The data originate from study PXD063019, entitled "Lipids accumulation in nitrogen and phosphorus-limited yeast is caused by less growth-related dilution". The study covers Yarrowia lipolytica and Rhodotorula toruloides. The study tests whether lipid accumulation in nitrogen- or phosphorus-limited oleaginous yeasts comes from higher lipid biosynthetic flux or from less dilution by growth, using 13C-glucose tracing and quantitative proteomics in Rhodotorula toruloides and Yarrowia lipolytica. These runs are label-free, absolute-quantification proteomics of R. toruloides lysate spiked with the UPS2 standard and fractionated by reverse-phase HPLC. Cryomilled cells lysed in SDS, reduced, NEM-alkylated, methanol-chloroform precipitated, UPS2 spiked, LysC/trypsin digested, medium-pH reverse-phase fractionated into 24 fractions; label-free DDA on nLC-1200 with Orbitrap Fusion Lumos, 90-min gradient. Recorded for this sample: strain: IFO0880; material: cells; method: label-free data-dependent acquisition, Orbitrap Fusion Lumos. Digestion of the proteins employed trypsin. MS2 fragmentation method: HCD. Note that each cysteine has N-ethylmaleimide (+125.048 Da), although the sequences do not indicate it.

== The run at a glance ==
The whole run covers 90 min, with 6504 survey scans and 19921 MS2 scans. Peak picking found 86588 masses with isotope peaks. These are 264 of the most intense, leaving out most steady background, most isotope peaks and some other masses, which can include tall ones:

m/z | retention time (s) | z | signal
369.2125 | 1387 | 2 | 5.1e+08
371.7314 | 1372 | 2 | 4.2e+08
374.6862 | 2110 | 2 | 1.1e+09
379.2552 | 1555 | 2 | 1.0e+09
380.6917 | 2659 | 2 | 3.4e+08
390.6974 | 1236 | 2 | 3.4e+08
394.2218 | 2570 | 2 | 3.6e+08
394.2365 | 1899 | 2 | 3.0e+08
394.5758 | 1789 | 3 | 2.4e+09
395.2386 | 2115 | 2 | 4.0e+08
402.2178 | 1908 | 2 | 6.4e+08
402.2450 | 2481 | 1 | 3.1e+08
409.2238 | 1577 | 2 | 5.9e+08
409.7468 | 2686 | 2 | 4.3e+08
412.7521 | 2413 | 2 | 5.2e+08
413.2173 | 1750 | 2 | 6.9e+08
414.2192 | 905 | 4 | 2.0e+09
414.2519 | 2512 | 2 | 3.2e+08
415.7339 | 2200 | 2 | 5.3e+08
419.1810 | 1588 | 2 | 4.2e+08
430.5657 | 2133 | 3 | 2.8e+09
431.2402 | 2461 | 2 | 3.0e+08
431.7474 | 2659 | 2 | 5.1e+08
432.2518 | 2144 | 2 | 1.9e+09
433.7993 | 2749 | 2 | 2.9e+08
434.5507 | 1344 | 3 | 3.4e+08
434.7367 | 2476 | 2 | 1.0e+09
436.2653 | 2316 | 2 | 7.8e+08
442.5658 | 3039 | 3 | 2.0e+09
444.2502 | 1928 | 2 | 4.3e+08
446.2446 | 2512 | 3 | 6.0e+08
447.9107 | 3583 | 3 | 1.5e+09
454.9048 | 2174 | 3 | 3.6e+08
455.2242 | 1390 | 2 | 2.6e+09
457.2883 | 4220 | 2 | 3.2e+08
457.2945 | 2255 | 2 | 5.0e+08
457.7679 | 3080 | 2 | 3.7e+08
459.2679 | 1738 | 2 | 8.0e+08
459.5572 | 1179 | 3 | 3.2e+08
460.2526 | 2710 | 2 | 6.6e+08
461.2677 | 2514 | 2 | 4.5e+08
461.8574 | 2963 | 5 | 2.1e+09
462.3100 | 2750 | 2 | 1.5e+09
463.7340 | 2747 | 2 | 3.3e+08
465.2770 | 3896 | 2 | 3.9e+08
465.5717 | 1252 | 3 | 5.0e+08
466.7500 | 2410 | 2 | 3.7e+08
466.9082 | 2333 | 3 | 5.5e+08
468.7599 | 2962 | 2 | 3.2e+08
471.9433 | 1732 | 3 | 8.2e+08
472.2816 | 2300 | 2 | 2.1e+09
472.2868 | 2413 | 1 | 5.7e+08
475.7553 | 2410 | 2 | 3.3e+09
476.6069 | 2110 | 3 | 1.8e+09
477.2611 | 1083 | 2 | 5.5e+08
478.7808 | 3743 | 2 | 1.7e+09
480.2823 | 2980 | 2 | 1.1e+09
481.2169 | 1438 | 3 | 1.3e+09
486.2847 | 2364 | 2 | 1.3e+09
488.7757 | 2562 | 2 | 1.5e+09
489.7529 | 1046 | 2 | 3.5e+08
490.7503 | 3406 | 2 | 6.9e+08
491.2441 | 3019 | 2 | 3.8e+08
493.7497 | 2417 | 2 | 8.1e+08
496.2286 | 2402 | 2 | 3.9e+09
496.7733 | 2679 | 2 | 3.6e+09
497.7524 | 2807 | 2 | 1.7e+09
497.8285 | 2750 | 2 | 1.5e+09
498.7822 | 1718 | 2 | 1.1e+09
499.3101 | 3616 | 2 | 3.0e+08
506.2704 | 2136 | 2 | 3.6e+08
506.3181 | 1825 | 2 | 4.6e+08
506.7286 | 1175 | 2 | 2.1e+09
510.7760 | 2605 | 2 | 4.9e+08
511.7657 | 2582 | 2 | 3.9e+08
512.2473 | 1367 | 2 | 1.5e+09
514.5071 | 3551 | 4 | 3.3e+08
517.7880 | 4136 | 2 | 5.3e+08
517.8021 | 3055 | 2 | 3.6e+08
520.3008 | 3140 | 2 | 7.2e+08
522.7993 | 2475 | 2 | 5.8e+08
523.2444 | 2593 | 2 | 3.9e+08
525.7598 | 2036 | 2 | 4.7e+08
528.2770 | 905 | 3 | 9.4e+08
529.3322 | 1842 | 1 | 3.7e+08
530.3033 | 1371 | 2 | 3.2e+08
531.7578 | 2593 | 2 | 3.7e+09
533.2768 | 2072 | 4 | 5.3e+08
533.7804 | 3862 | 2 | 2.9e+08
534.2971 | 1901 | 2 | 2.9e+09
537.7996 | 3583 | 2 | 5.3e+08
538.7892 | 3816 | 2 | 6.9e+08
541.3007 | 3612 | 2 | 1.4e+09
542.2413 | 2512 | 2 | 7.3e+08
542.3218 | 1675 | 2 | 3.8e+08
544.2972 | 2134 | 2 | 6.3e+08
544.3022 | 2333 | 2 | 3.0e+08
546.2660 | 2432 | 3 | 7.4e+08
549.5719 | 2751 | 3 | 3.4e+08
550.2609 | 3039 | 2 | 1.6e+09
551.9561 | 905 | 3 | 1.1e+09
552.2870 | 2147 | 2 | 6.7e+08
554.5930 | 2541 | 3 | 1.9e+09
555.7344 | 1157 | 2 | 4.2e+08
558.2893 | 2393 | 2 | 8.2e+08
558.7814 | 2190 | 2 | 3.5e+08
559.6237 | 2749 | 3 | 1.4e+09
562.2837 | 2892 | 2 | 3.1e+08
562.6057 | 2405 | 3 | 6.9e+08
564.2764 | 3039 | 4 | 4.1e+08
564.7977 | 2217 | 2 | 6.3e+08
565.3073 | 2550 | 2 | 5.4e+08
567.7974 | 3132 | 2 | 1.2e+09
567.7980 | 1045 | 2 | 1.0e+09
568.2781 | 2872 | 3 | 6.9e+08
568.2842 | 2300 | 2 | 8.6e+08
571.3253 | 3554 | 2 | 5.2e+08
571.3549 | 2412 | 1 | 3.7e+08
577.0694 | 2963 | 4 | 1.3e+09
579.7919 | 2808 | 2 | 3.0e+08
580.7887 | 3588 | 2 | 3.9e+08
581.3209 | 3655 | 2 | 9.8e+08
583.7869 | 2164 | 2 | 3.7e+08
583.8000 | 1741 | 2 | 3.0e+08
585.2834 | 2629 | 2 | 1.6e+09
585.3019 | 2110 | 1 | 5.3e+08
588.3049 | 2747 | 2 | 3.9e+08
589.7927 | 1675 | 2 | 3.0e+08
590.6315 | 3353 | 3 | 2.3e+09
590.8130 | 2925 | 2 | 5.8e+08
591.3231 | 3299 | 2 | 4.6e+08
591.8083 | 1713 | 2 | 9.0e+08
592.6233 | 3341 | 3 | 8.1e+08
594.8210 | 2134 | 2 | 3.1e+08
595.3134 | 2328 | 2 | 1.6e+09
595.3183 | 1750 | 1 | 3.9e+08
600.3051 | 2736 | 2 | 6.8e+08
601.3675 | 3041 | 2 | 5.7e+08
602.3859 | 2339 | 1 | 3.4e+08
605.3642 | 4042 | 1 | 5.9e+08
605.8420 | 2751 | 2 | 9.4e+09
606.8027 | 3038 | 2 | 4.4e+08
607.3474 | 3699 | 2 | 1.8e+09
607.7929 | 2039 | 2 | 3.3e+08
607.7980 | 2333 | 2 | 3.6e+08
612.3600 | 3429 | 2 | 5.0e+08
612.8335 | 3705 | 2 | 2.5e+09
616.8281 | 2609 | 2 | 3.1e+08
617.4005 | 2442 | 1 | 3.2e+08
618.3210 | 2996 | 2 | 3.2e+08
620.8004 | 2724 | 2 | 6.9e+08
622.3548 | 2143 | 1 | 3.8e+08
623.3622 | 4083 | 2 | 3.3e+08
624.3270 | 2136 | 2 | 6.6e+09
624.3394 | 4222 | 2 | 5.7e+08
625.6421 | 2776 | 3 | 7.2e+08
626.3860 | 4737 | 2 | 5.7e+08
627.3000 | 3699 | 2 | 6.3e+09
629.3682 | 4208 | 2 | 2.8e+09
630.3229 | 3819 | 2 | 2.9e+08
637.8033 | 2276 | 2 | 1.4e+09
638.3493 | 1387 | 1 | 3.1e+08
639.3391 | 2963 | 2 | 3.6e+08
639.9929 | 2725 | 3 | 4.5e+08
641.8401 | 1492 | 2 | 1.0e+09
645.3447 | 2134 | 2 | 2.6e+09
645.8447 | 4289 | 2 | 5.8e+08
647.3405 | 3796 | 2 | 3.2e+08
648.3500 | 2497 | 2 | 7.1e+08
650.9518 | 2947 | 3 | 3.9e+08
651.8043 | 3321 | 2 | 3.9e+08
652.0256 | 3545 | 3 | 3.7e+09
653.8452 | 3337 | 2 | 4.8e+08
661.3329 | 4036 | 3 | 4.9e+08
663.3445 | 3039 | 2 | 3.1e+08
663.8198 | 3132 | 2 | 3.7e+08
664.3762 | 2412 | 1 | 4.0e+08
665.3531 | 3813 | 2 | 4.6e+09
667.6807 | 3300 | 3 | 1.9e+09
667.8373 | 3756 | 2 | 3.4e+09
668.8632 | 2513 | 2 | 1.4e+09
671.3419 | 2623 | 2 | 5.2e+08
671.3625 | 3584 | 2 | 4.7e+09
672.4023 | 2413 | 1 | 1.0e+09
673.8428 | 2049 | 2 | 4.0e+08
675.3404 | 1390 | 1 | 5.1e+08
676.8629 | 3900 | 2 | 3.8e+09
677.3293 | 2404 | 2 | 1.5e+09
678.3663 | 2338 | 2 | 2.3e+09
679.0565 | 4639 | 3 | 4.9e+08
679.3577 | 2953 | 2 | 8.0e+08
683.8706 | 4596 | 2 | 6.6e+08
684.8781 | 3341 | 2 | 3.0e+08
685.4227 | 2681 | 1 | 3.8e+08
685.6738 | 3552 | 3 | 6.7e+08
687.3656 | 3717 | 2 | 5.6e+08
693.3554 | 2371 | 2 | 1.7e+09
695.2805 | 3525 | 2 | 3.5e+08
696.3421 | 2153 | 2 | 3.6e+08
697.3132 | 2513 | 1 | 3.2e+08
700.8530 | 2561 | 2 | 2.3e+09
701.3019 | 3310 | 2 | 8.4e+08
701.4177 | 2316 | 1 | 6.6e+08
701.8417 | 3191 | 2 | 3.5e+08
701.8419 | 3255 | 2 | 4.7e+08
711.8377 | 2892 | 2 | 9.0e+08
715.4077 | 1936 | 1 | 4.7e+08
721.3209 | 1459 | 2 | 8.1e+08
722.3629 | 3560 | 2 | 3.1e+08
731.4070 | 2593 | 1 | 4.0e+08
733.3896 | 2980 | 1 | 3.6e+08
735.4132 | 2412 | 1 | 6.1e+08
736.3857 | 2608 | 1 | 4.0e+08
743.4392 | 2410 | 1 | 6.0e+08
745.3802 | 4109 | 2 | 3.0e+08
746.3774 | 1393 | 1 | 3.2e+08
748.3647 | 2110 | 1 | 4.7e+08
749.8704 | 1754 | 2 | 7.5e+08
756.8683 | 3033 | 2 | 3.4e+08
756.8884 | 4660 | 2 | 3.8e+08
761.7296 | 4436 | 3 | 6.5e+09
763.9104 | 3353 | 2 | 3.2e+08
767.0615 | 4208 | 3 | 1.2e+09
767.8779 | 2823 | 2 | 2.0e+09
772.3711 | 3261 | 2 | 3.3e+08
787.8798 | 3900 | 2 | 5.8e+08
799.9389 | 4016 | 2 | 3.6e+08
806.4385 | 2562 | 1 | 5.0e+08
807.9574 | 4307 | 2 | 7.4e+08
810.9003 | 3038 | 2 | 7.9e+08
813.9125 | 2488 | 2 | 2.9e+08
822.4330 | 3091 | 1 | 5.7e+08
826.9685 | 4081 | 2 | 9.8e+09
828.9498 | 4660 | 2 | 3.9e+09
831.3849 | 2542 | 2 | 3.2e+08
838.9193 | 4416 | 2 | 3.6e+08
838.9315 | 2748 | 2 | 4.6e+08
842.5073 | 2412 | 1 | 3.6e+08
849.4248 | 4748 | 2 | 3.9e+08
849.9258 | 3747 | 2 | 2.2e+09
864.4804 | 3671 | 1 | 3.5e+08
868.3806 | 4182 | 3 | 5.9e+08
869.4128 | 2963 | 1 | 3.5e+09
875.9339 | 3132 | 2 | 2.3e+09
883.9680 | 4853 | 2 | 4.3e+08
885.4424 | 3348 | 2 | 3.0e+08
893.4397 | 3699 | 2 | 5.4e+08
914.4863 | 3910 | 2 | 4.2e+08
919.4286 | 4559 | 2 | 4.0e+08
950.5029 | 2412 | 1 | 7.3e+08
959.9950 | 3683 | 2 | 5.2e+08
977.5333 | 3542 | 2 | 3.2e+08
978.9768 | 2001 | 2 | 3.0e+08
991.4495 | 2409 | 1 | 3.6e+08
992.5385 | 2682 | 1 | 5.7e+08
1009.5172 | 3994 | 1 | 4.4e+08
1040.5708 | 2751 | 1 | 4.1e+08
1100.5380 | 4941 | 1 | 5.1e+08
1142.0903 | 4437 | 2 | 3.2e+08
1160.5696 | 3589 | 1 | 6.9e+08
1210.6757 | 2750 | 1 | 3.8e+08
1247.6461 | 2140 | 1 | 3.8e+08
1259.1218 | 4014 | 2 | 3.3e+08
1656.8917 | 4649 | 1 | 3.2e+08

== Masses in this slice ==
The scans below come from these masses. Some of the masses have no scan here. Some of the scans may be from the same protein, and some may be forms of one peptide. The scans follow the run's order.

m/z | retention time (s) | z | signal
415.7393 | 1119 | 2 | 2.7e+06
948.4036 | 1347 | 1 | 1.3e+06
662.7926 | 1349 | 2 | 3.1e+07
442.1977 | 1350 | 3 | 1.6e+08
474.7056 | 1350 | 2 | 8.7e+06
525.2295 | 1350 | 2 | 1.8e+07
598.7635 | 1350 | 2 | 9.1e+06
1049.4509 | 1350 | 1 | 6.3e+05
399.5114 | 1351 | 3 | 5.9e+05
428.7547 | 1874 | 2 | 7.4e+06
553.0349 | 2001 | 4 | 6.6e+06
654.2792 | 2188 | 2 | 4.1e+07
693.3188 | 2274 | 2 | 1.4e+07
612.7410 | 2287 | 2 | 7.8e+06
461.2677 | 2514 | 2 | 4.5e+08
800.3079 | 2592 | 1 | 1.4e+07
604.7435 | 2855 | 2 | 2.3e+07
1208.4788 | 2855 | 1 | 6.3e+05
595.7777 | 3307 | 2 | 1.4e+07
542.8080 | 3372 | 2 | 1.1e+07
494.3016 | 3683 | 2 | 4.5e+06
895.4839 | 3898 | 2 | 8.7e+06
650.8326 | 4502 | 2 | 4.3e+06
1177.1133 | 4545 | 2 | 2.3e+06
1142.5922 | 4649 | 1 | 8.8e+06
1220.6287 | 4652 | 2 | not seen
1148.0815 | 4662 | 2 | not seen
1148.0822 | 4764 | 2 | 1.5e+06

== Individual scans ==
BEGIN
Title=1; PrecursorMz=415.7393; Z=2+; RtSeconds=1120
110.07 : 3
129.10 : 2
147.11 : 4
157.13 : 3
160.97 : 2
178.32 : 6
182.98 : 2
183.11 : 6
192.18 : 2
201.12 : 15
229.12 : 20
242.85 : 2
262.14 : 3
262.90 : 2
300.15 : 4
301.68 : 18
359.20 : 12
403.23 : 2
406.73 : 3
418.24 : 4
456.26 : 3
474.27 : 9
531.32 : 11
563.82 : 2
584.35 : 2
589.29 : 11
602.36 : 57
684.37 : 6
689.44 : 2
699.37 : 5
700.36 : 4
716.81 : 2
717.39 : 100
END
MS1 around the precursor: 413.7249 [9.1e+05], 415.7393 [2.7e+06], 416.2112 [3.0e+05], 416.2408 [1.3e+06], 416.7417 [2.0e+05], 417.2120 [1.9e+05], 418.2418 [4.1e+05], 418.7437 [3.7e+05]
Peak labels:
ion	m/z
y1	147.11
y2	262.14
y3	418.24
y4	531.32
y5	602.36
y5^2	301.68
y6	717.39
y6^2	359.20
b2	229.12
b3	300.15
b6	684.37
y1-18	129.10
y5-18	584.35
y6-18	699.37
y6-17	700.36
a2	201.12
parent-18^2	406.73
internal DALR	456.26
What it could be:
1. IDALRDK (0.95)
From: RHTO0S14e03554g1_1 (RHTO0S_14e03554g, A0A061BBU3)

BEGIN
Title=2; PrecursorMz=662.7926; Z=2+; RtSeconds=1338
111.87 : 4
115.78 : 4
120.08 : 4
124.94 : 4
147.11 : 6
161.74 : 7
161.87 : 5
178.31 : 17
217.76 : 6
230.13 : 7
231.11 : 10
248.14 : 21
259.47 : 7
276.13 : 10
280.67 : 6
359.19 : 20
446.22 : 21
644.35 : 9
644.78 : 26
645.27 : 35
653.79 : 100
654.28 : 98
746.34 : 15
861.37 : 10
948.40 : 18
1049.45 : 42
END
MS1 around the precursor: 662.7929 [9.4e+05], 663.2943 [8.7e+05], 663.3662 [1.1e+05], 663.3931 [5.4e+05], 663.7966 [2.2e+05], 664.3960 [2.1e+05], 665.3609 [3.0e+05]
Peak labels:
ion	m/z
y1	147.11
y3	359.19
y4	446.22
y6	746.34
y7	861.37
y8	948.40
y9	1049.45
b2	276.13
a2	248.14
parent-18^2	653.79
parent-17^2	654.28
Imm-F	120.08
What it could be:
1. QFTSDYHSPDK (0.99)
From: RHTO0S14e03554g1_1 (RHTO0S_14e03554g, A0A061BBU3)

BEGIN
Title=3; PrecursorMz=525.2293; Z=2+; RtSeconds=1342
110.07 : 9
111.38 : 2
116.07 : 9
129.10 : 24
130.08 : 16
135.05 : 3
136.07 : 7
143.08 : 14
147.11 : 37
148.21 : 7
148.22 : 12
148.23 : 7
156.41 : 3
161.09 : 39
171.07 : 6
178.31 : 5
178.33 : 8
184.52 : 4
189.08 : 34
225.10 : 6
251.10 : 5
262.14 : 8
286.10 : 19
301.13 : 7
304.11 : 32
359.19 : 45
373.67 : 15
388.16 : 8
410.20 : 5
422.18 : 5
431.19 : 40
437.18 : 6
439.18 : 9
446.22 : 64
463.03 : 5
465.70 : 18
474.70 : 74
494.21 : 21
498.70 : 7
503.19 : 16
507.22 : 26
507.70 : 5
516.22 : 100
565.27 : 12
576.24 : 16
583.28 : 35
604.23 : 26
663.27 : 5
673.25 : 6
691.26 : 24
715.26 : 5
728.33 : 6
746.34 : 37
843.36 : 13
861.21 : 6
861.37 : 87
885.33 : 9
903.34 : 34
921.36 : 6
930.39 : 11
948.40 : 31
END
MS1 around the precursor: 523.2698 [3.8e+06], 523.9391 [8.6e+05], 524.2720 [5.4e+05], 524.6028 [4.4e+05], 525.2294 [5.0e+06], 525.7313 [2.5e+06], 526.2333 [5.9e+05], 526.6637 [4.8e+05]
Compared with scan 2, the neutral mass is about 275.13 Da lighter. The two peak together, so the shorter may have broken off the longer in the ion source. Shared peaks include that scan's y1, y3, y4, y6, y7 and y8.
Peak labels:
ion	m/z
y1	147.11
y2	262.14
y3	359.19
y4	446.22
y5	583.28
y6	746.34
y6^2	373.67
y7	861.37
y7^2	431.19
y8	948.40
y8^2	474.70
b2	189.08
b3	304.11
b5	604.23
b6	691.26
b8	903.34
y1-18	129.10
y1-17	130.08
y5-18	565.27
y6-18	728.33
y7-18	843.36
y7-18^2	422.18
y8-18	930.39
y8-18^2	465.70
b2-18	171.07
b3-18	286.10
b6-18	673.25
b8-18	885.33
a2	161.09
a5	576.24
a6	663.27
parent-18^2	516.22
internal HS	225.10
internal YH	301.13
internal YHS	388.16
internal HSPD	437.18
Imm-H	110.07
Imm-Y	136.07
What it could be:
1. TSDYHSPDK (0.99)
From: RHTO0S14e03554g1_1 (RHTO0S_14e03554g, A0A061BBU3)

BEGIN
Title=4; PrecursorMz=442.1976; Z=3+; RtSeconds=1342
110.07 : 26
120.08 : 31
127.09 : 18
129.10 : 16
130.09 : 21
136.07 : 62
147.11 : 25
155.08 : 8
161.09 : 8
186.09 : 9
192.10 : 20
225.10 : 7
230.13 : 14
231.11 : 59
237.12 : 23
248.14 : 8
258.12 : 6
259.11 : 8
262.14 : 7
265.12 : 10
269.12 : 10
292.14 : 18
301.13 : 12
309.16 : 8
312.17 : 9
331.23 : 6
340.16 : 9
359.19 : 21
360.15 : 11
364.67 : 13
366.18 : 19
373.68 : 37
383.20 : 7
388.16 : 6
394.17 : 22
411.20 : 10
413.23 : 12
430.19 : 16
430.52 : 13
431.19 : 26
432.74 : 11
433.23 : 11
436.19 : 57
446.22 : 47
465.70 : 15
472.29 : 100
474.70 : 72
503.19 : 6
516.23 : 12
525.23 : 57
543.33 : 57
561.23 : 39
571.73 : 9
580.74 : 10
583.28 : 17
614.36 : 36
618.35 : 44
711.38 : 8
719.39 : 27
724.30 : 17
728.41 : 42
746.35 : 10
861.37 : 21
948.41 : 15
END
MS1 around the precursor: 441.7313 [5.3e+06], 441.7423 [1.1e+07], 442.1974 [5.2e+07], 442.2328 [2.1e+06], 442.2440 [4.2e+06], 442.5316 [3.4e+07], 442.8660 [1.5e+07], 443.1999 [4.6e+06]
The same neutral mass as scan 2, at another charge and at about the same time. Shared peaks include that scan's y1, y3, y4, y6, y7 and y8.
Peak labels:
ion	m/z
y1	147.11
y2	262.14
y3	359.19
y4	446.22
y5	583.28
y5^2	292.14
y6	746.35
y6^2	373.68
y7	861.37
y7^2	431.19
y8	948.41
y8^2	474.70
y9^2	525.23
y1-18	129.10
y1-17	130.09
y6-18^2	364.67
y8-18^2	465.70
y9-18^2	516.23
b2-18	258.12
b2-17	259.11
b3-17	360.15
b5-18	561.23
b6-18	724.30
b10-18^2	580.74
a2	248.14
parent-18^3	436.19
internal HS	225.10
internal YH	301.13
internal YHS	388.16
internal SDYH	503.19
Imm-H	110.07
Imm-F	120.08
Imm-Y	136.07
What it could be:
1. QFTSDYHSPDK (0.99)
From: RHTO0S14e03554g1_1 (RHTO0S_14e03554g, A0A061BBU3)
Further peaks fit a co-eluting peptide: GPNAAPLSR (2+), giving b2 155.08, b3 269.12, b4 340.16, b5 411.20, y4 472.29, y5 543.33, y6 614.36, y7 728.41

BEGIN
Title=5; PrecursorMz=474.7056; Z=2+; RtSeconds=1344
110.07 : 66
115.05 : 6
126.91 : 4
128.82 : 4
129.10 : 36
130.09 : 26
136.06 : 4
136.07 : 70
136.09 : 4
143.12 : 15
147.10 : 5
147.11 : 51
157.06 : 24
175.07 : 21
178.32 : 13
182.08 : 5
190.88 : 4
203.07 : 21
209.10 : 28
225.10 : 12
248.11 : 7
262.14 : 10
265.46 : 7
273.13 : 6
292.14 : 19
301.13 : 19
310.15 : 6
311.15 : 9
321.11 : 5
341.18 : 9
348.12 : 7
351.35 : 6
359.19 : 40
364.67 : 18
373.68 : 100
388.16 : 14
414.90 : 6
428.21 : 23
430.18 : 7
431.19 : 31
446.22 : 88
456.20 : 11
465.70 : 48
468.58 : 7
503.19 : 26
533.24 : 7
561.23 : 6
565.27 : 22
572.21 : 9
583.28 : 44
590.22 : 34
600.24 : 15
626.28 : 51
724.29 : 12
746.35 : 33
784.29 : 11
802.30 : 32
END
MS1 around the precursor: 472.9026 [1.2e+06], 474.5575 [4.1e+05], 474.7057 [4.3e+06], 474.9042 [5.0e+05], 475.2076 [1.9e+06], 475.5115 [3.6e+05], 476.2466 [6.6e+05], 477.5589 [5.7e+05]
Relative to scan 3, this peptide measures about 101.05 Da lighter. The two peak together, so the shorter may have broken off the longer in the ion source. The peaks in common include that scan's y1, y2, y3, y4, y5, y6, y6^2 and y7^2. Moved by the same mass: that scan's b3 to 203.07 (b2 here), b5 to 503.19 (b4 here), b6 to 590.22 (b5 here), b8 to 802.30 (b7 here).
Peak labels:
ion	m/z
y1	147.11
y2	262.14
y3	359.19
y4	446.22
y5	583.28
y5^2	292.14
y6	746.35
y6^2	373.68
y7^2	431.19
b2	203.07
b4	503.19
b5	590.22
b7	802.30
y1-18	129.10
y1-17	130.09
y3-18	341.18
y4-18	428.21
y5-18	565.27
y6-18^2	364.67
b3-18	348.12
b5-18	572.21
b7-18	784.29
a2	175.07
parent-18^2	465.70
internal HS	225.10
internal YH-28	273.13
internal YH	301.13
internal YHS	388.16
Imm-H	110.07
Imm-Y	136.07
What it could be:
1. SDYHSPDK (0.99)
From: RHTO0S14e03554g1_1 (RHTO0S_14e03554g, A0A061BBU3)

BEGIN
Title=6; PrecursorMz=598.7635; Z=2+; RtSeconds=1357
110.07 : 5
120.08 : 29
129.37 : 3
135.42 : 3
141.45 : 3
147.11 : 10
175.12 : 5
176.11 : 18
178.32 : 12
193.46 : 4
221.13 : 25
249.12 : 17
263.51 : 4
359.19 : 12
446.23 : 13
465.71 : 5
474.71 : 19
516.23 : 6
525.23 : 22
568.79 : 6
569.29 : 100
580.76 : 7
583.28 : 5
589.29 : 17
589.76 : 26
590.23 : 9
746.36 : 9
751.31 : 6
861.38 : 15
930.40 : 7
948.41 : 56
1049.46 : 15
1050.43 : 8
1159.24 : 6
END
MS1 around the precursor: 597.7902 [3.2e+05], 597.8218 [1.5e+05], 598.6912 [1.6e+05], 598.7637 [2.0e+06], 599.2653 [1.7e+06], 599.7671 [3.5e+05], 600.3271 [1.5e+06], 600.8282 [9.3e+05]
Against scan 2, this peptide measures about 128.06 Da lighter. The two peak together, so the shorter may have broken off the longer in the ion source. The peaks in common include that scan's y1, y3, y4, y7, y8 and y9.
Peak labels:
ion	m/z
y1	147.11
y3	359.19
y4	446.23
y5	583.28
y7	861.38
y8	948.41
y8^2	474.71
y9	1049.46
y9^2	525.23
b2	249.12
b6	751.31
b9	1050.43
y8-18	930.40
y9-18^2	516.23
a2	221.13
parent-18^2	589.76
Imm-H	110.07
Imm-F	120.08
What it could be:
1. FTSDYHSPDK (0.99)
From: RHTO0S14e03554g1_1 (RHTO0S_14e03554g, A0A061BBU3)

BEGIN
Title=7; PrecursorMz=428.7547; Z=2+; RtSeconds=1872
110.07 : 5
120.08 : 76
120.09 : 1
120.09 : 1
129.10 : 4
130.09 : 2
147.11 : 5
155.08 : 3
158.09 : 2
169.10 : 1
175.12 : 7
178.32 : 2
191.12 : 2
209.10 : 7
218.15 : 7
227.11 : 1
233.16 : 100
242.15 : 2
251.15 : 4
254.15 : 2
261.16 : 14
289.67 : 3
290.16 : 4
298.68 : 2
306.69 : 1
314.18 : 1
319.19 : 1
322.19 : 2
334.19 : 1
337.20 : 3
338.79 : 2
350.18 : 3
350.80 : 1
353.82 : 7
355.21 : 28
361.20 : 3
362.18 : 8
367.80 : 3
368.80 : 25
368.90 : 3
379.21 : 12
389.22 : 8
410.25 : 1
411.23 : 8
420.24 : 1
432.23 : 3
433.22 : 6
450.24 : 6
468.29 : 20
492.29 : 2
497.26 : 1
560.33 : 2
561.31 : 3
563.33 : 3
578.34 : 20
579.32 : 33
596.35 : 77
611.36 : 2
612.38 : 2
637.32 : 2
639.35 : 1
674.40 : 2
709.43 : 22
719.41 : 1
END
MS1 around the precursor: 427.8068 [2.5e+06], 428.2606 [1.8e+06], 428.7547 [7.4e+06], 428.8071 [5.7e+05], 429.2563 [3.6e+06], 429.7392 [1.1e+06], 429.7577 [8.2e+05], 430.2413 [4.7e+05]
Peak labels:
ion	m/z
y1	147.11
y2	218.15
y3	355.21
y4	468.29
y5	596.35
y5^2	298.68
y6	709.43
b2	261.16
b3	389.22
b5	639.35
y1-18	129.10
y1-17	130.09
y3-18	337.20
y5-17	579.32
y5-17^2	290.16
a2	233.16
a5	611.36
parent-17^2	420.24
internal HA	209.10
internal IQ	242.15
internal LH	251.15
internal LHA	322.19
internal QLH	379.21
internal QLHA	450.24
internal IQLH	492.29
Imm-H	110.07
Imm-F	120.08
What it could be:
1. FIQLHAK (0.99)
From: Short-chain dehydrogenase (FGENESH: predicted gene_8.416, A0A0K3CJJ6)

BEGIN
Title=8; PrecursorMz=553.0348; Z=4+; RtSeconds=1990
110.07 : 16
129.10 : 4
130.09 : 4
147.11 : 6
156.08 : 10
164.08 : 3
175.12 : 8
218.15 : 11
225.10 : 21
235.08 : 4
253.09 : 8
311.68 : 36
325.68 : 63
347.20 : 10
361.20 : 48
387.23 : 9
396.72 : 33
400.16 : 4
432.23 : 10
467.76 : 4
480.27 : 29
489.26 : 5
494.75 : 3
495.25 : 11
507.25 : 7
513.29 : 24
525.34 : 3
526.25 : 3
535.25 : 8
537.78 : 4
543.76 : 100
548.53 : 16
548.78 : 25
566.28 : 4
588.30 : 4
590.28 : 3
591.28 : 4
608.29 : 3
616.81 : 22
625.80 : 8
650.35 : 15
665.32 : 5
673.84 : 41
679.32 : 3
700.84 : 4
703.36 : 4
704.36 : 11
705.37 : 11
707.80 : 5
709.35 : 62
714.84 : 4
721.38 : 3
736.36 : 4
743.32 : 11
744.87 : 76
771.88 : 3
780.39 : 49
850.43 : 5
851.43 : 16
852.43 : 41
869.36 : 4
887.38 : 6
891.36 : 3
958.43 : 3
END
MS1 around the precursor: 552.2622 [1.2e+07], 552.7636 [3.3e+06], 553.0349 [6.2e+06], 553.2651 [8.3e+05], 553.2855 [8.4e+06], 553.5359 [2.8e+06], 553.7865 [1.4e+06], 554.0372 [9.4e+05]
Peak labels:
ion	m/z
y1	175.12
y6^2	387.23
y8^2	480.27
y9^2	537.78
y10^2	588.30
y11^2	616.81
y12^2	673.84
y13^2	709.35
y14^2	744.87
y15^2	780.39
y16^3	566.28
b4	513.29
b5	650.35
b5^2	325.68
b6	721.38
b6^2	361.20
b7^2	396.72
b8^2	432.23
b9^2	489.26
b12^2	625.80
b17^3	608.29
y12-17^2	665.32
y13-17^2	700.84
y14-17^2	736.36
y15-17^2	771.88
b6-17	704.36
parent-18^4	548.53
parent-17^4	548.78
Imm-H	110.07
What it could be:
1. RWLGHAAANGTDADRETIVR (0.99)
From: acetylglutamate kinase (FGENESH: predicted gene_10.67, A0A0K3CIA0)

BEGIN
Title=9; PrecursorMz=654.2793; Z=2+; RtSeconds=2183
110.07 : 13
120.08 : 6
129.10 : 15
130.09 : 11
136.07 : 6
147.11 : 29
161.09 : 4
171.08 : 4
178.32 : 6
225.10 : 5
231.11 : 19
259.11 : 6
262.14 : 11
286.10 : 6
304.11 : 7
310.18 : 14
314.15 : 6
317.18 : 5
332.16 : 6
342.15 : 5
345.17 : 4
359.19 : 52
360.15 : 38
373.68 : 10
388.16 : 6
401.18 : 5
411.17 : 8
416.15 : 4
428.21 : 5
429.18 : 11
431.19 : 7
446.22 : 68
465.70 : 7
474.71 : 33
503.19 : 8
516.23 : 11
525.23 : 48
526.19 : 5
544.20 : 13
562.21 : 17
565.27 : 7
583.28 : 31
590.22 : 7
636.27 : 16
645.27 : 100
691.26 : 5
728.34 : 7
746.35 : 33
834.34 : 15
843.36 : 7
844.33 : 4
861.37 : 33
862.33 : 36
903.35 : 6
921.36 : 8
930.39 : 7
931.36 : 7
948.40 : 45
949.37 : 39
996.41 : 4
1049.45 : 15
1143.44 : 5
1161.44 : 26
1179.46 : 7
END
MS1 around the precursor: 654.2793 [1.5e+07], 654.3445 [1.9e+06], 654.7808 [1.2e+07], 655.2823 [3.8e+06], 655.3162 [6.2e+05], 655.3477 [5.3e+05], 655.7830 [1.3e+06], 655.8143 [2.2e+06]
Compared with scan 2, the neutral mass is about 17.03 Da lighter. The peaks in common include that scan's y1, y3, y4, y6, y7, y8 and y9. Moved by the same mass: that scan's b2 to 259.11.
Peak labels:
ion	m/z
y1	147.11
y2	262.14
y3	359.19
y4	446.22
y5	583.28
y6	746.35
y6^2	373.68
y7	861.37
y7^2	431.19
y8	948.40
y8^2	474.71
y9	1049.45
y9^2	525.23
b2	259.11
b3	360.15
b5	562.21
b7	862.33
b8	949.37
b10	1161.44
y1-18	129.10
y1-17	130.09
y4-18	428.21
y5-18	565.27
y6-18	728.34
y7-18	843.36
y8-18	930.39
y8-18^2	465.70
y9-18^2	516.23
b3-18	342.15
b4-18	429.18
b5-18	544.20
b7-18	844.33
b8-18	931.36
b10-18	1143.44
a2	231.11
a3	332.16
a7	834.34
parent-18^2	645.27
internal HS	225.10
internal TSD-18	286.10
internal TSD	304.11
internal YHS	388.16
internal DYH	416.15
internal SDYH	503.19
Imm-H	110.07
Imm-F	120.08
Imm-Y	136.07
What it could be:
1. [Gln->pyro-Glu]-QFTSDYHSPDK (0.99)
From: RHTO0S14e03554g1_1 (RHTO0S_14e03554g, A0A061BBU3)

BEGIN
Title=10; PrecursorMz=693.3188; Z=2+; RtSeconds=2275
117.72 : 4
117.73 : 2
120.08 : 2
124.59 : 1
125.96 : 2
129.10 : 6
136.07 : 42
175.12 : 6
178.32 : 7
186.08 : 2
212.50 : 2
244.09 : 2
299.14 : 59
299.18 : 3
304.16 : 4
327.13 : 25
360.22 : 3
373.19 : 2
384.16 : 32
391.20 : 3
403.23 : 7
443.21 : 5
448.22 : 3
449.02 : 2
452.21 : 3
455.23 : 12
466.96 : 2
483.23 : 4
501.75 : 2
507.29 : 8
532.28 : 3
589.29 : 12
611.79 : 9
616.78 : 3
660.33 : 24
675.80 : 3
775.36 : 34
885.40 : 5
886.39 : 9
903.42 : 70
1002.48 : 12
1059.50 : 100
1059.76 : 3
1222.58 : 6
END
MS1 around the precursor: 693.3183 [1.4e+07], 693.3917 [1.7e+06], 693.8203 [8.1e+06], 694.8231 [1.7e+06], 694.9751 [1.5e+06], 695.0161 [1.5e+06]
Peak labels:
ion	m/z
y1	175.12
y2	304.16
y3	403.23
y4	532.28
y5	589.29
y6	660.33
y7	775.36
y8	903.42
y8^2	452.21
y9	1002.48
y9^2	501.75
y10	1059.50
y11	1222.58
y11^2	611.79
b2	327.13
b3	384.16
b4	483.23
y8-18	885.40
y8-17	886.39
y8-18^2	443.21
a2	299.14
a4	455.23
internal QD	244.09
internal YGVQ	448.22
Imm-Y	136.07
What it could be:
1. YYGVQDAGEVER (0.99)
From: acetylglutamate kinase (FGENESH: predicted gene_10.67, A0A0K3CIA0)

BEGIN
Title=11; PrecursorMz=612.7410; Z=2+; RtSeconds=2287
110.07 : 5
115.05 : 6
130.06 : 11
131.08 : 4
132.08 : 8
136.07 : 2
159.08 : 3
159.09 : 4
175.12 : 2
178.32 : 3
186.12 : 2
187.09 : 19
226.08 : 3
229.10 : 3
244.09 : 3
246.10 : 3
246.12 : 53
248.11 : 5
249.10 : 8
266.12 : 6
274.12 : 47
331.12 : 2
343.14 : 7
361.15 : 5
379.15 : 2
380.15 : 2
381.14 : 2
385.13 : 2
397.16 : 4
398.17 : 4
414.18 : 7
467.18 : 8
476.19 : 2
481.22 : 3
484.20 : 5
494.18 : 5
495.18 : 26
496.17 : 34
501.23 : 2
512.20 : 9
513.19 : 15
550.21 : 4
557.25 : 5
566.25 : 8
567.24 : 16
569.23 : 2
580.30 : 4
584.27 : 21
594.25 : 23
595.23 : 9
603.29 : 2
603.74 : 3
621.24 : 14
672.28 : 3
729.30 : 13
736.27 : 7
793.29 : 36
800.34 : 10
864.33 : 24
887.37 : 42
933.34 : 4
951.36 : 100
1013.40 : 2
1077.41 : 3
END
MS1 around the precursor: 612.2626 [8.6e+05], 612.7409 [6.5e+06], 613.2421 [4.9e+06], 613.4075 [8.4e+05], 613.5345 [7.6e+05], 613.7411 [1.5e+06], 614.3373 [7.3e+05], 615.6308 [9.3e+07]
Peak labels:
ion	m/z
y1	175.12
y3	550.21
y4	621.24
y5	736.27
y6	793.29
y7	864.33
y8	951.36
y8^2	476.19
y9^2	569.23
b2	274.12
b3	361.15
y4-64	557.25
y6-64	729.30
y7-64	800.34
y8-64	887.37
y8-18	933.34
y8-18^2	467.18
b3-18	343.14
b4-18	414.18
a2	246.12
parent-18^2	603.74
internal SA-28	131.08
internal SA	159.08
internal AGD	244.09
internal SAGD	331.12
Imm-W	159.09
What it could be:
1. SWSAGDACM[Oxidation]R (0.99)
From: RHTO0S14e03554g1_1 (RHTO0S_14e03554g, A0A061BBU3)

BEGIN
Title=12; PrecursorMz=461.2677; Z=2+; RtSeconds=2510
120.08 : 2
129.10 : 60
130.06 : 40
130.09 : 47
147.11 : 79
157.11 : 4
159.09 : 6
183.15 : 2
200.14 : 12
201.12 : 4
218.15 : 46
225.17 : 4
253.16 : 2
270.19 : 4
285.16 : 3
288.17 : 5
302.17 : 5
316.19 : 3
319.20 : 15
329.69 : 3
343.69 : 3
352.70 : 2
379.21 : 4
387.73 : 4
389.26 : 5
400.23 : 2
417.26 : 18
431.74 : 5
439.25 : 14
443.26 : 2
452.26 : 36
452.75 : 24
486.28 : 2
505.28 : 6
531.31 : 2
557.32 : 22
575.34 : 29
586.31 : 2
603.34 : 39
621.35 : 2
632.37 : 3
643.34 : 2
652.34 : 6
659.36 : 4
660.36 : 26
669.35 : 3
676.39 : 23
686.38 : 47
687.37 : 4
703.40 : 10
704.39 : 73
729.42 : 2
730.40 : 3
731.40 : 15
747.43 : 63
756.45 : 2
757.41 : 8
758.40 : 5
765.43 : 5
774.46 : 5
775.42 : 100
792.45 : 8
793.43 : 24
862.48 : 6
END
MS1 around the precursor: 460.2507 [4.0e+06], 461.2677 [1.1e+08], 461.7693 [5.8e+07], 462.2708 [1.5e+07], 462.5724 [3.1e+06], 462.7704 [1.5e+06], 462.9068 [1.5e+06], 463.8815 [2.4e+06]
Peak labels:
ion	m/z
y1	147.11
y2	218.15
y3	319.20
y4	505.28
y5	652.34
y6	765.43
b2	270.19
b3	417.26
b4	603.34
b4^2	302.17
b5	704.39
b5^2	352.70
b6	775.42
y1-18	129.10
y1-17	130.09
y2-18	200.14
y2-17	201.12
b2-17	253.16
b3-17	400.23
b4-17	586.31
b5-18	686.38
b5-18^2	343.69
b6-18	757.41
b6-17	758.40
b6-18^2	379.21
a3	389.26
a5	676.39
a6	747.43
parent-18^2	452.26
parent-17^2	452.75
Imm-F	120.08
Imm-W	159.09
What it could be:
1. RLFWTAK (0.99)
From: acetylglutamate kinase (FGENESH: predicted gene_10.67, A0A0K3CIA0)

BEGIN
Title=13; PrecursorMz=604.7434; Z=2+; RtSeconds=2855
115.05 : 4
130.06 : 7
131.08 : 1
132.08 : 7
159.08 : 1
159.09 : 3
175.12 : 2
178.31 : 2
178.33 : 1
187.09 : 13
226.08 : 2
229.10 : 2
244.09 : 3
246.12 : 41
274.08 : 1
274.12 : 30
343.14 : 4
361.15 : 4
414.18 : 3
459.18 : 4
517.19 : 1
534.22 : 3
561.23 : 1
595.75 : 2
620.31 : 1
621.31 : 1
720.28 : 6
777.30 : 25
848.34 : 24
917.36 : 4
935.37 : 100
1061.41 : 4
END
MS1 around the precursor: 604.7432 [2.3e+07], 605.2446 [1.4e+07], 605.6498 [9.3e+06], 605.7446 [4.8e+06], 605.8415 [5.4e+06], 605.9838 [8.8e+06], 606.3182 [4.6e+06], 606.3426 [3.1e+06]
Compared with scan 11, the neutral mass is about 16.00 Da lighter. The peaks in common include that scan's b2, b3 and y1. Shifted by that mass: that scan's y3 to 534.22, y5 to 720.28, y6 to 777.30, y7 to 848.34, y8 to 935.37.
Peak labels:
ion	m/z
y1	175.12
y3	534.22
y5	720.28
y6	777.30
y7	848.34
y8	935.37
y9^2	561.23
b2	274.12
b3	361.15
y3-17	517.19
y8-18	917.36
y8-18^2	459.18
b3-18	343.14
b4-18	414.18
a2	246.12
internal SA-28	131.08
internal SA	159.08
internal AGD	244.09
Imm-W	159.09
What it could be:
1. SWSAGDACMR (0.99)
From: RHTO0S14e03554g1_1 (RHTO0S_14e03554g, A0A061BBU3)

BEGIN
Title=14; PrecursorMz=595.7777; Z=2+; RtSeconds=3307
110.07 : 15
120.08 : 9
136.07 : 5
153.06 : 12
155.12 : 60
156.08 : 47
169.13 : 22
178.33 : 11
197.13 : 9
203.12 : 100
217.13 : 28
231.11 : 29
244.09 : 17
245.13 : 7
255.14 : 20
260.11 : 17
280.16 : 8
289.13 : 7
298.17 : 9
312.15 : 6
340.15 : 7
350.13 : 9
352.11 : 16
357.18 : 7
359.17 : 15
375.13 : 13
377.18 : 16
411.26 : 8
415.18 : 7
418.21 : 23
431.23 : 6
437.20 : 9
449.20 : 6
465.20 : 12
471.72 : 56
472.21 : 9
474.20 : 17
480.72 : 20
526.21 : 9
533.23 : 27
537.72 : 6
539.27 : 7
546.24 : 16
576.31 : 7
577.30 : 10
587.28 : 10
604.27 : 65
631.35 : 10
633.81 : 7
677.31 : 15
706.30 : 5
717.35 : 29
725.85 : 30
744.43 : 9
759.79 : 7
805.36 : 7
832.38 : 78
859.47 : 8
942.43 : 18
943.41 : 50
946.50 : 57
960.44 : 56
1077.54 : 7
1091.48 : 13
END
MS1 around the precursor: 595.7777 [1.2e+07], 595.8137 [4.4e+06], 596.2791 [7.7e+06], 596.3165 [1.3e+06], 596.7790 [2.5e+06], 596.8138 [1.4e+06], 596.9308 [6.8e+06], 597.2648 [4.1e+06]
Peak labels:
ion	m/z
y1	156.08
y2	255.14
y3	418.21
y4	533.23
y5	604.27
y6	717.35
y7	832.38
y8	960.44
y8^2	480.72
y9	1091.48
y9^2	546.24
b2	231.11
b3	359.17
b4	474.20
b5	587.28
y8-18	942.43
y8-17	943.41
y8-18^2	471.72
y8-17^2	472.21
y9-17^2	537.72
a2	203.12
internal QD	244.09
internal MQ	260.11
internal ADY	350.13
internal QDI	357.18
internal MQD	375.13
internal ADYV	449.20
Imm-H	110.07
Imm-Y	136.07
What it could be:
1. VMQDIADYVH (0.99)
From: RHTO0S14e03554g1_1 (RHTO0S_14e03554g, A0A061BBU3)

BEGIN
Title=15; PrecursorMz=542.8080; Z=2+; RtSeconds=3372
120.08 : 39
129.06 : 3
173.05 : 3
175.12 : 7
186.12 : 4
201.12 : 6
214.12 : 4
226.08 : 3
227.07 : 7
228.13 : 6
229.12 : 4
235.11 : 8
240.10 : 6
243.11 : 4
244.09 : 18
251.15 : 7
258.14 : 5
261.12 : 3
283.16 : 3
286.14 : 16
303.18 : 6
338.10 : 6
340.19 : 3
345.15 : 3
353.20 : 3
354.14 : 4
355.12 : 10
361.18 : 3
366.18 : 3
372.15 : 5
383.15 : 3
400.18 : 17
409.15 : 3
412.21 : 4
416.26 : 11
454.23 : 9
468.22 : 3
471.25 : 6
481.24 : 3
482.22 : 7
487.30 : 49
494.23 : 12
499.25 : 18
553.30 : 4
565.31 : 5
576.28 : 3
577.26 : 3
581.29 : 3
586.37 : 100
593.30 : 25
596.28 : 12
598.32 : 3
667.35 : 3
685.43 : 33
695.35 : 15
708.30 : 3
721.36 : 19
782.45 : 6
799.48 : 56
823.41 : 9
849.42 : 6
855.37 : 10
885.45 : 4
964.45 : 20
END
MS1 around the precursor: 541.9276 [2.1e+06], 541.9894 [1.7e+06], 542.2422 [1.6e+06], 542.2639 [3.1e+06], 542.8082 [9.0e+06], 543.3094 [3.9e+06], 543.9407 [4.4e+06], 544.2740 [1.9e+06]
Peak labels:
ion	m/z
y1	175.12
y2	303.18
y3	416.26
y4	487.30
y5	586.37
y6	685.43
y7	799.48
b2	173.05
b3	286.14
b4	400.18
b5	499.25
b6	598.32
b4-17	383.15
b5-18	481.24
b5-17	482.22
b6-17	581.29
a3	258.14
a5	471.25
internal NV-28	186.12
internal NV	214.12
internal LN	228.13
What it could be:
1. N[Deamidated]GLNVVALQR (0.98)
From: Short-chain dehydrogenase (FGENESH: predicted gene_8.416, A0A0K3CJJ6)

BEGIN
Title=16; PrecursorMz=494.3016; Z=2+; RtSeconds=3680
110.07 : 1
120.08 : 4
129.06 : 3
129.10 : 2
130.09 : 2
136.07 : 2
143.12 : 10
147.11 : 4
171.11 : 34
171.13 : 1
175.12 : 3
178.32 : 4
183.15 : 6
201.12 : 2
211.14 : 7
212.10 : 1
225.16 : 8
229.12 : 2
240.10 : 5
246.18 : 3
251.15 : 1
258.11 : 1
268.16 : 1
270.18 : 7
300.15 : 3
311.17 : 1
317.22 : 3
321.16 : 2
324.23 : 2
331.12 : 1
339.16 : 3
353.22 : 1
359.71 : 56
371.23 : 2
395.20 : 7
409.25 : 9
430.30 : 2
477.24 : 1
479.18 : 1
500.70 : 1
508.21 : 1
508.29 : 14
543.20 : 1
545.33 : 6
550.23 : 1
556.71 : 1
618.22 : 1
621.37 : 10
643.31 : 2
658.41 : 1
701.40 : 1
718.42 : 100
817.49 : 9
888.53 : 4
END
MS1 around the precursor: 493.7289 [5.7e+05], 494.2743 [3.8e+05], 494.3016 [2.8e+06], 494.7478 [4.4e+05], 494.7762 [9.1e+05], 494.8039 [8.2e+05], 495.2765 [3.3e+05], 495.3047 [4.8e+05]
Peak labels:
ion	m/z
y1	175.12
y3	395.20
y4	508.29
y5	621.37
y6	718.42
y6^2	359.71
y7	817.49
y7^2	409.25
y8	888.53
b2	171.11
b3	270.18
y6-17	701.40
a2	143.12
internal PL-28	183.15
internal PL	211.14
internal AVP	268.16
internal PLI	324.23
Imm-Y	136.07
What it could be:
1. VAVPLIYGR (0.99)
From: RHTO0S14e03554g1_1 (RHTO0S_14e03554g, A0A061BBU3)

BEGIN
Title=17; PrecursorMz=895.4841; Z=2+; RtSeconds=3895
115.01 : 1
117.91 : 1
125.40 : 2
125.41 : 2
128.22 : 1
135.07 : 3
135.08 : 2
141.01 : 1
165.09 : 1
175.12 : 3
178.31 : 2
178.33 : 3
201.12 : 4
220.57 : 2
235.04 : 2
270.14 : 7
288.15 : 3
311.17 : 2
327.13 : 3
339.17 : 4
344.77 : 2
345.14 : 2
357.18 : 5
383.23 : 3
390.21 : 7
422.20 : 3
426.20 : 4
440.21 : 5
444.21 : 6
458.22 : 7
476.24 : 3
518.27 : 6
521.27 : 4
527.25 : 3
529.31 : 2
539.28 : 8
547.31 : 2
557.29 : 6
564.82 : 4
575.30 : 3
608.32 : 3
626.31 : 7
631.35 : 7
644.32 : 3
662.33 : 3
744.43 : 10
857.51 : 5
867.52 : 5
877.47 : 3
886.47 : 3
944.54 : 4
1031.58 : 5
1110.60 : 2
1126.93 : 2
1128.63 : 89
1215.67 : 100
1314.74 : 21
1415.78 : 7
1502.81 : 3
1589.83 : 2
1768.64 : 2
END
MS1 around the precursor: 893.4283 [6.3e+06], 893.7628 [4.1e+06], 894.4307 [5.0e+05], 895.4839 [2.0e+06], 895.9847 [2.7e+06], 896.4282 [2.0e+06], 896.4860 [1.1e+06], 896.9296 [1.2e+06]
Peak labels:
ion	m/z
y1	175.12
y3	390.21
y4	518.27
y5	631.35
y6	744.43
y7	857.51
y8	944.54
y9	1031.58
y10	1128.63
y10^2	564.82
y11	1215.67
y12	1314.74
y13	1415.78
y14	1502.81
y15	1589.83
b2	201.12
b3	288.15
b5	476.24
b6	575.30
b7	662.33
b3-18	270.14
b4-18	357.18
b5-18	458.22
b6-18	557.29
b7-18	644.32
parent-18^2	886.47
What it could be:
1. LSSSTVSPSSLLLQSQR (0.99)
From: acetylglutamate kinase (FGENESH: predicted gene_10.67, A0A0K3CIA0)

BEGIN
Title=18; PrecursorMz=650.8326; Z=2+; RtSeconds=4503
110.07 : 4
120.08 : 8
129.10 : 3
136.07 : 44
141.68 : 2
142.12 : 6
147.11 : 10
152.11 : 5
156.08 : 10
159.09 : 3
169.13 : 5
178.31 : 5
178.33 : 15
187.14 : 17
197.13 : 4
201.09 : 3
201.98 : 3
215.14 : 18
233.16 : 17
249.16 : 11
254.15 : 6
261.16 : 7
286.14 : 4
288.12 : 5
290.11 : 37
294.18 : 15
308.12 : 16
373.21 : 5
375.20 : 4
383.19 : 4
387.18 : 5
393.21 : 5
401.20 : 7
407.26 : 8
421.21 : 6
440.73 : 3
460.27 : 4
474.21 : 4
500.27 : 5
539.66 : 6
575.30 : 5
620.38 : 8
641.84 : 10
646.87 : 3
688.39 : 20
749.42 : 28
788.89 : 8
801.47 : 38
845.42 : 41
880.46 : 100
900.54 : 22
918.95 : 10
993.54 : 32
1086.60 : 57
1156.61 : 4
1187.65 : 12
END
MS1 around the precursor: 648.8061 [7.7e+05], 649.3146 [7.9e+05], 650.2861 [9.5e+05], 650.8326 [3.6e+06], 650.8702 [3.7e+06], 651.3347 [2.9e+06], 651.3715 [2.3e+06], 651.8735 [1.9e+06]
Peak labels:
ion	m/z
y1	147.11
y2	294.18
y3	407.26
y5	620.38
y6	749.42
y7	880.46
y7^2	440.73
y8	993.54
y9	1156.61
b3	308.12
b4	421.21
y1-18	129.10
b3-18	290.11
a4	393.21
internal LF-28	233.16
internal LF	261.16
Imm-F	120.08
Imm-Y	136.07
What it could be:
1. GSYIMENVLFK (0.99)
From: RHTO0S14e03554g1_1 (RHTO0S_14e03554g, A0A061BBU3)

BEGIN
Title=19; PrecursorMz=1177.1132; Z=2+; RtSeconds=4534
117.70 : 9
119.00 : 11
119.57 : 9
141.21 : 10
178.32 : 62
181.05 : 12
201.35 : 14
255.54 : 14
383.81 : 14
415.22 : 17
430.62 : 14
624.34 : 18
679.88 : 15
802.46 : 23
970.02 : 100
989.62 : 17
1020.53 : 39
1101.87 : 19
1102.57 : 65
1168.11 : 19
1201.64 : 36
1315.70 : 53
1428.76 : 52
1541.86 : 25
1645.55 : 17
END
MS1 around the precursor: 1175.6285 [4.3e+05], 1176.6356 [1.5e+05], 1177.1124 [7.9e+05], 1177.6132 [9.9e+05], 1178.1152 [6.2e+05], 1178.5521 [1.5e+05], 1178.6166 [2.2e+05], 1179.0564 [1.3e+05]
Peak labels:
ion	m/z
y8	802.46
y11	1102.57
y12	1201.64
y13	1315.70
y14	1428.76
y15	1541.86
y19^2	970.02
y20^2	1020.53
b4	415.22
parent-18^2	1168.11
What it could be:
1. LAETPDGQILNVNADVATAELAK (0.90)
From: acetylglutamate kinase (FGENESH: predicted gene_10.67, A0A0K3CIA0)

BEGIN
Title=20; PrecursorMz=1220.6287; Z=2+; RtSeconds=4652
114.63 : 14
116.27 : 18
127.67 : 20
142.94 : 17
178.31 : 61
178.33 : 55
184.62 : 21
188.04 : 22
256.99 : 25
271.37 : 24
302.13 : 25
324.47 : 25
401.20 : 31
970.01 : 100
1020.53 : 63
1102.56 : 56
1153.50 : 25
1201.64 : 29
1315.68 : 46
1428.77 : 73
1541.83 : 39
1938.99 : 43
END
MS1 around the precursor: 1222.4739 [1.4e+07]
Relative to scan 19, this peptide measures about 87.03 Da heavier. Recurring here: that scan's y11, y12, y13, y14, y15, y19^2 and y20^2.
Peak labels:
ion	m/z
y11	1102.56
y12	1201.64
y13	1315.68
y14	1428.77
y15	1541.83
y19	1938.99
y19^2	970.01
y20^2	1020.53
b4	401.20
internal AET	302.13
What it could be:
1. SLAETPDGQILNVNADVATAELAK (0.90)
From: acetylglutamate kinase (FGENESH: predicted gene_10.67, A0A0K3CIA0)

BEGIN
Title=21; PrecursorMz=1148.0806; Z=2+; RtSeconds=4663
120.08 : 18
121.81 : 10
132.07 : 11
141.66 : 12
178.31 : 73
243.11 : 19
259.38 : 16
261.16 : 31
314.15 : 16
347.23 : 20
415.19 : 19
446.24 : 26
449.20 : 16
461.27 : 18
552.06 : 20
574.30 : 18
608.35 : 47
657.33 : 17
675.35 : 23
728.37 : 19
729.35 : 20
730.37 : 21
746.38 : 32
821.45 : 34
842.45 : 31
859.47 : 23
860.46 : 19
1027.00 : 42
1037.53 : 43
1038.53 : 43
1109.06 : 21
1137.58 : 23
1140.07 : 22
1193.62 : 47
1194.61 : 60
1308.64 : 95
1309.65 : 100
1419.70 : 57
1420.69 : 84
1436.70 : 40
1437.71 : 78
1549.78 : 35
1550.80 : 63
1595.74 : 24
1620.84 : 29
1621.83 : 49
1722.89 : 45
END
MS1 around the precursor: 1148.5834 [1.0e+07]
Peak labels:
ion	m/z
y3	347.23
y4	461.27
y5	608.35
y7	821.45
y9	1037.53
y11	1193.62
y12	1308.64
y13	1436.70
y14	1549.78
y15	1620.84
b2	261.16
b4	446.24
b5	574.30
b6	675.35
b7	746.38
b8	859.47
y13-17	1419.70
b6-18	657.33
b7-18	728.37
b7-17	729.35
b8-17	842.45
internal NQ	243.11
internal ANQ	314.15
internal ANQT	415.19
Imm-F	120.08
y9 M+1	1038.53
y12 M+1	1309.65
y13-17 M+1	1420.69
y14 M+1	1550.80
What it could be:
1. FLANQTAIQN[Deamidated]GVTDNVFNSIK (0.95)
From: acetylglutamate kinase (FGENESH: predicted gene_10.67, A0A0K3CIA0)

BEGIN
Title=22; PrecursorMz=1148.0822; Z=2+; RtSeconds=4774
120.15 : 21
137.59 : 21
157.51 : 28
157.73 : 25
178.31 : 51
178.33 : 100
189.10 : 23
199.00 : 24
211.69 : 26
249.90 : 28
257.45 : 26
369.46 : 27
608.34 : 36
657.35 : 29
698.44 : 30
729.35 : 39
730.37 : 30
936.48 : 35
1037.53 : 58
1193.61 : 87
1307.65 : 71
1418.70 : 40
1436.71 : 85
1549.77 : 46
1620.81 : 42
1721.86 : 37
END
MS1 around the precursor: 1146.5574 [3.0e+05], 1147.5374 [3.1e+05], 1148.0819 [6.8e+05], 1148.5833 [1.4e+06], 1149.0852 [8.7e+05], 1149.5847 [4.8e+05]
The same precursor as scan 21, but 2 min later. A modification may sit on another residue here, which would move the fragments between the two sites. Recurring here: that scan's y5, y9, y11, y13, y14 and y15.
Peak labels:
ion	m/z
y5	608.34
y8	936.48
y9	1037.53
y11	1193.61
y12	1307.65
y13	1436.71
y14	1549.77
y15	1620.81
y16	1721.86
y13-18	1418.70
b7-17	729.35
What it could be:
1. FLANQTAIQ[Deamidated]NGVTDNVFNSIK (0.80)
2. FLANQTAIQN[Deamidated]GVTDNVFNSIK (0.10)
From: acetylglutamate kinase (FGENESH: predicted gene_10.67, A0A0K3CIA0)

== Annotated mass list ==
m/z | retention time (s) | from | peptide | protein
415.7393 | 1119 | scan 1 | IDALRDK | RHTO0S14e03554g1_1 (A0A061BBU3)
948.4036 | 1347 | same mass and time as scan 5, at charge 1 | SDYHSPDK | RHTO0S14e03554g1_1 (A0A061BBU3)
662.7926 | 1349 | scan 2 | QFTSDYHSPDK | RHTO0S14e03554g1_1 (A0A061BBU3)
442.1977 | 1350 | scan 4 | QFTSDYHSPDK | RHTO0S14e03554g1_1 (A0A061BBU3)
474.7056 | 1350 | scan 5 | SDYHSPDK | RHTO0S14e03554g1_1 (A0A061BBU3)
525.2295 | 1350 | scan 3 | TSDYHSPDK | RHTO0S14e03554g1_1 (A0A061BBU3)
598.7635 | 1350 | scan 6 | FTSDYHSPDK | RHTO0S14e03554g1_1 (A0A061BBU3)
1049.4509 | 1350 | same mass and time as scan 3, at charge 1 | TSDYHSPDK | RHTO0S14e03554g1_1 (A0A061BBU3)
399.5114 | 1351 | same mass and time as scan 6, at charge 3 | FTSDYHSPDK | RHTO0S14e03554g1_1 (A0A061BBU3)
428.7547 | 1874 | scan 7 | FIQLHAK | Short-chain dehydrogenase (A0A0K3CJJ6)
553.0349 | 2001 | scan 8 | RWLGHAAANGTDADRETIVR | acetylglutamate kinase (A0A0K3CIA0)
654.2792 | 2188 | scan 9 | [Gln->pyro-Glu]-QFTSDYHSPDK | RHTO0S14e03554g1_1 (A0A061BBU3)
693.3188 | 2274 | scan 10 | YYGVQDAGEVER | acetylglutamate kinase (A0A0K3CIA0)
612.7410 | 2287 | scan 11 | SWSAGDACM[Oxidation]R | RHTO0S14e03554g1_1 (A0A061BBU3)
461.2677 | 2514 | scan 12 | RLFWTAK | acetylglutamate kinase (A0A0K3CIA0)
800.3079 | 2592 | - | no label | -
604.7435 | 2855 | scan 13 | SWSAGDACMR | RHTO0S14e03554g1_1 (A0A061BBU3)
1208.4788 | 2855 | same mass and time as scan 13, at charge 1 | SWSAGDACMR | RHTO0S14e03554g1_1 (A0A061BBU3)
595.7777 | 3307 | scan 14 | VMQDIADYVH | RHTO0S14e03554g1_1 (A0A061BBU3)
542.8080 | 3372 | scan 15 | N[Deamidated]GLNVVALQR | Short-chain dehydrogenase (A0A0K3CJJ6)
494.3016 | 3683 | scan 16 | VAVPLIYGR | RHTO0S14e03554g1_1 (A0A061BBU3)
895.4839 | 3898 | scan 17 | LSSSTVSPSSLLLQSQR | acetylglutamate kinase (A0A0K3CIA0)
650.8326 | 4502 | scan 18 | GSYIMENVLFK | RHTO0S14e03554g1_1 (A0A061BBU3)
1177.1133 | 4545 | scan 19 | LAETPDGQILNVNADVATAELAK | acetylglutamate kinase (A0A0K3CIA0)
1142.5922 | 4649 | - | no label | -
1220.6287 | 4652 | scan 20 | SLAETPDGQILNVNADVATAELAK | acetylglutamate kinase (A0A0K3CIA0)
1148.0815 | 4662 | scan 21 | FLANQTAIQN[Deamidated]GVTDNVFNSIK | acetylglutamate kinase (A0A0K3CIA0)
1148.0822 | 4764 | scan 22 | FLANQTAIQ[Deamidated]NGVTDNVFNSIK (site uncertain) | acetylglutamate kinase (A0A0K3CIA0)

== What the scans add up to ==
- Scans 1, 2, 3, 4, 5, 6, 9, 11, 13, 14, 16 and 18: 9 peptides of RHTO0S14e03554g1_1 (RHTO0S_14e03554g, A0A061BBU3). These scans cover residues 78-87, 281-290, 333-343, 411-419, 435-441 and 449-459 of its 543 residues.
- Scans 7 and 15: 2 peptides of Short-chain dehydrogenase (FGENESH: predicted gene_8.416, A0A0K3CJJ6). These scans cover residues 30-39 and 224-230 of its 273 residues.
- Scans 8, 10, 12, 17, 19, 20, 21 and 22: 7 peptides of acetylglutamate kinase (FGENESH: predicted gene_10.67, A0A0K3CIA0). These scans cover residues 27-43, 63-82, 243-266, 434-454, 459-465 and 491-502 of its 909 residues.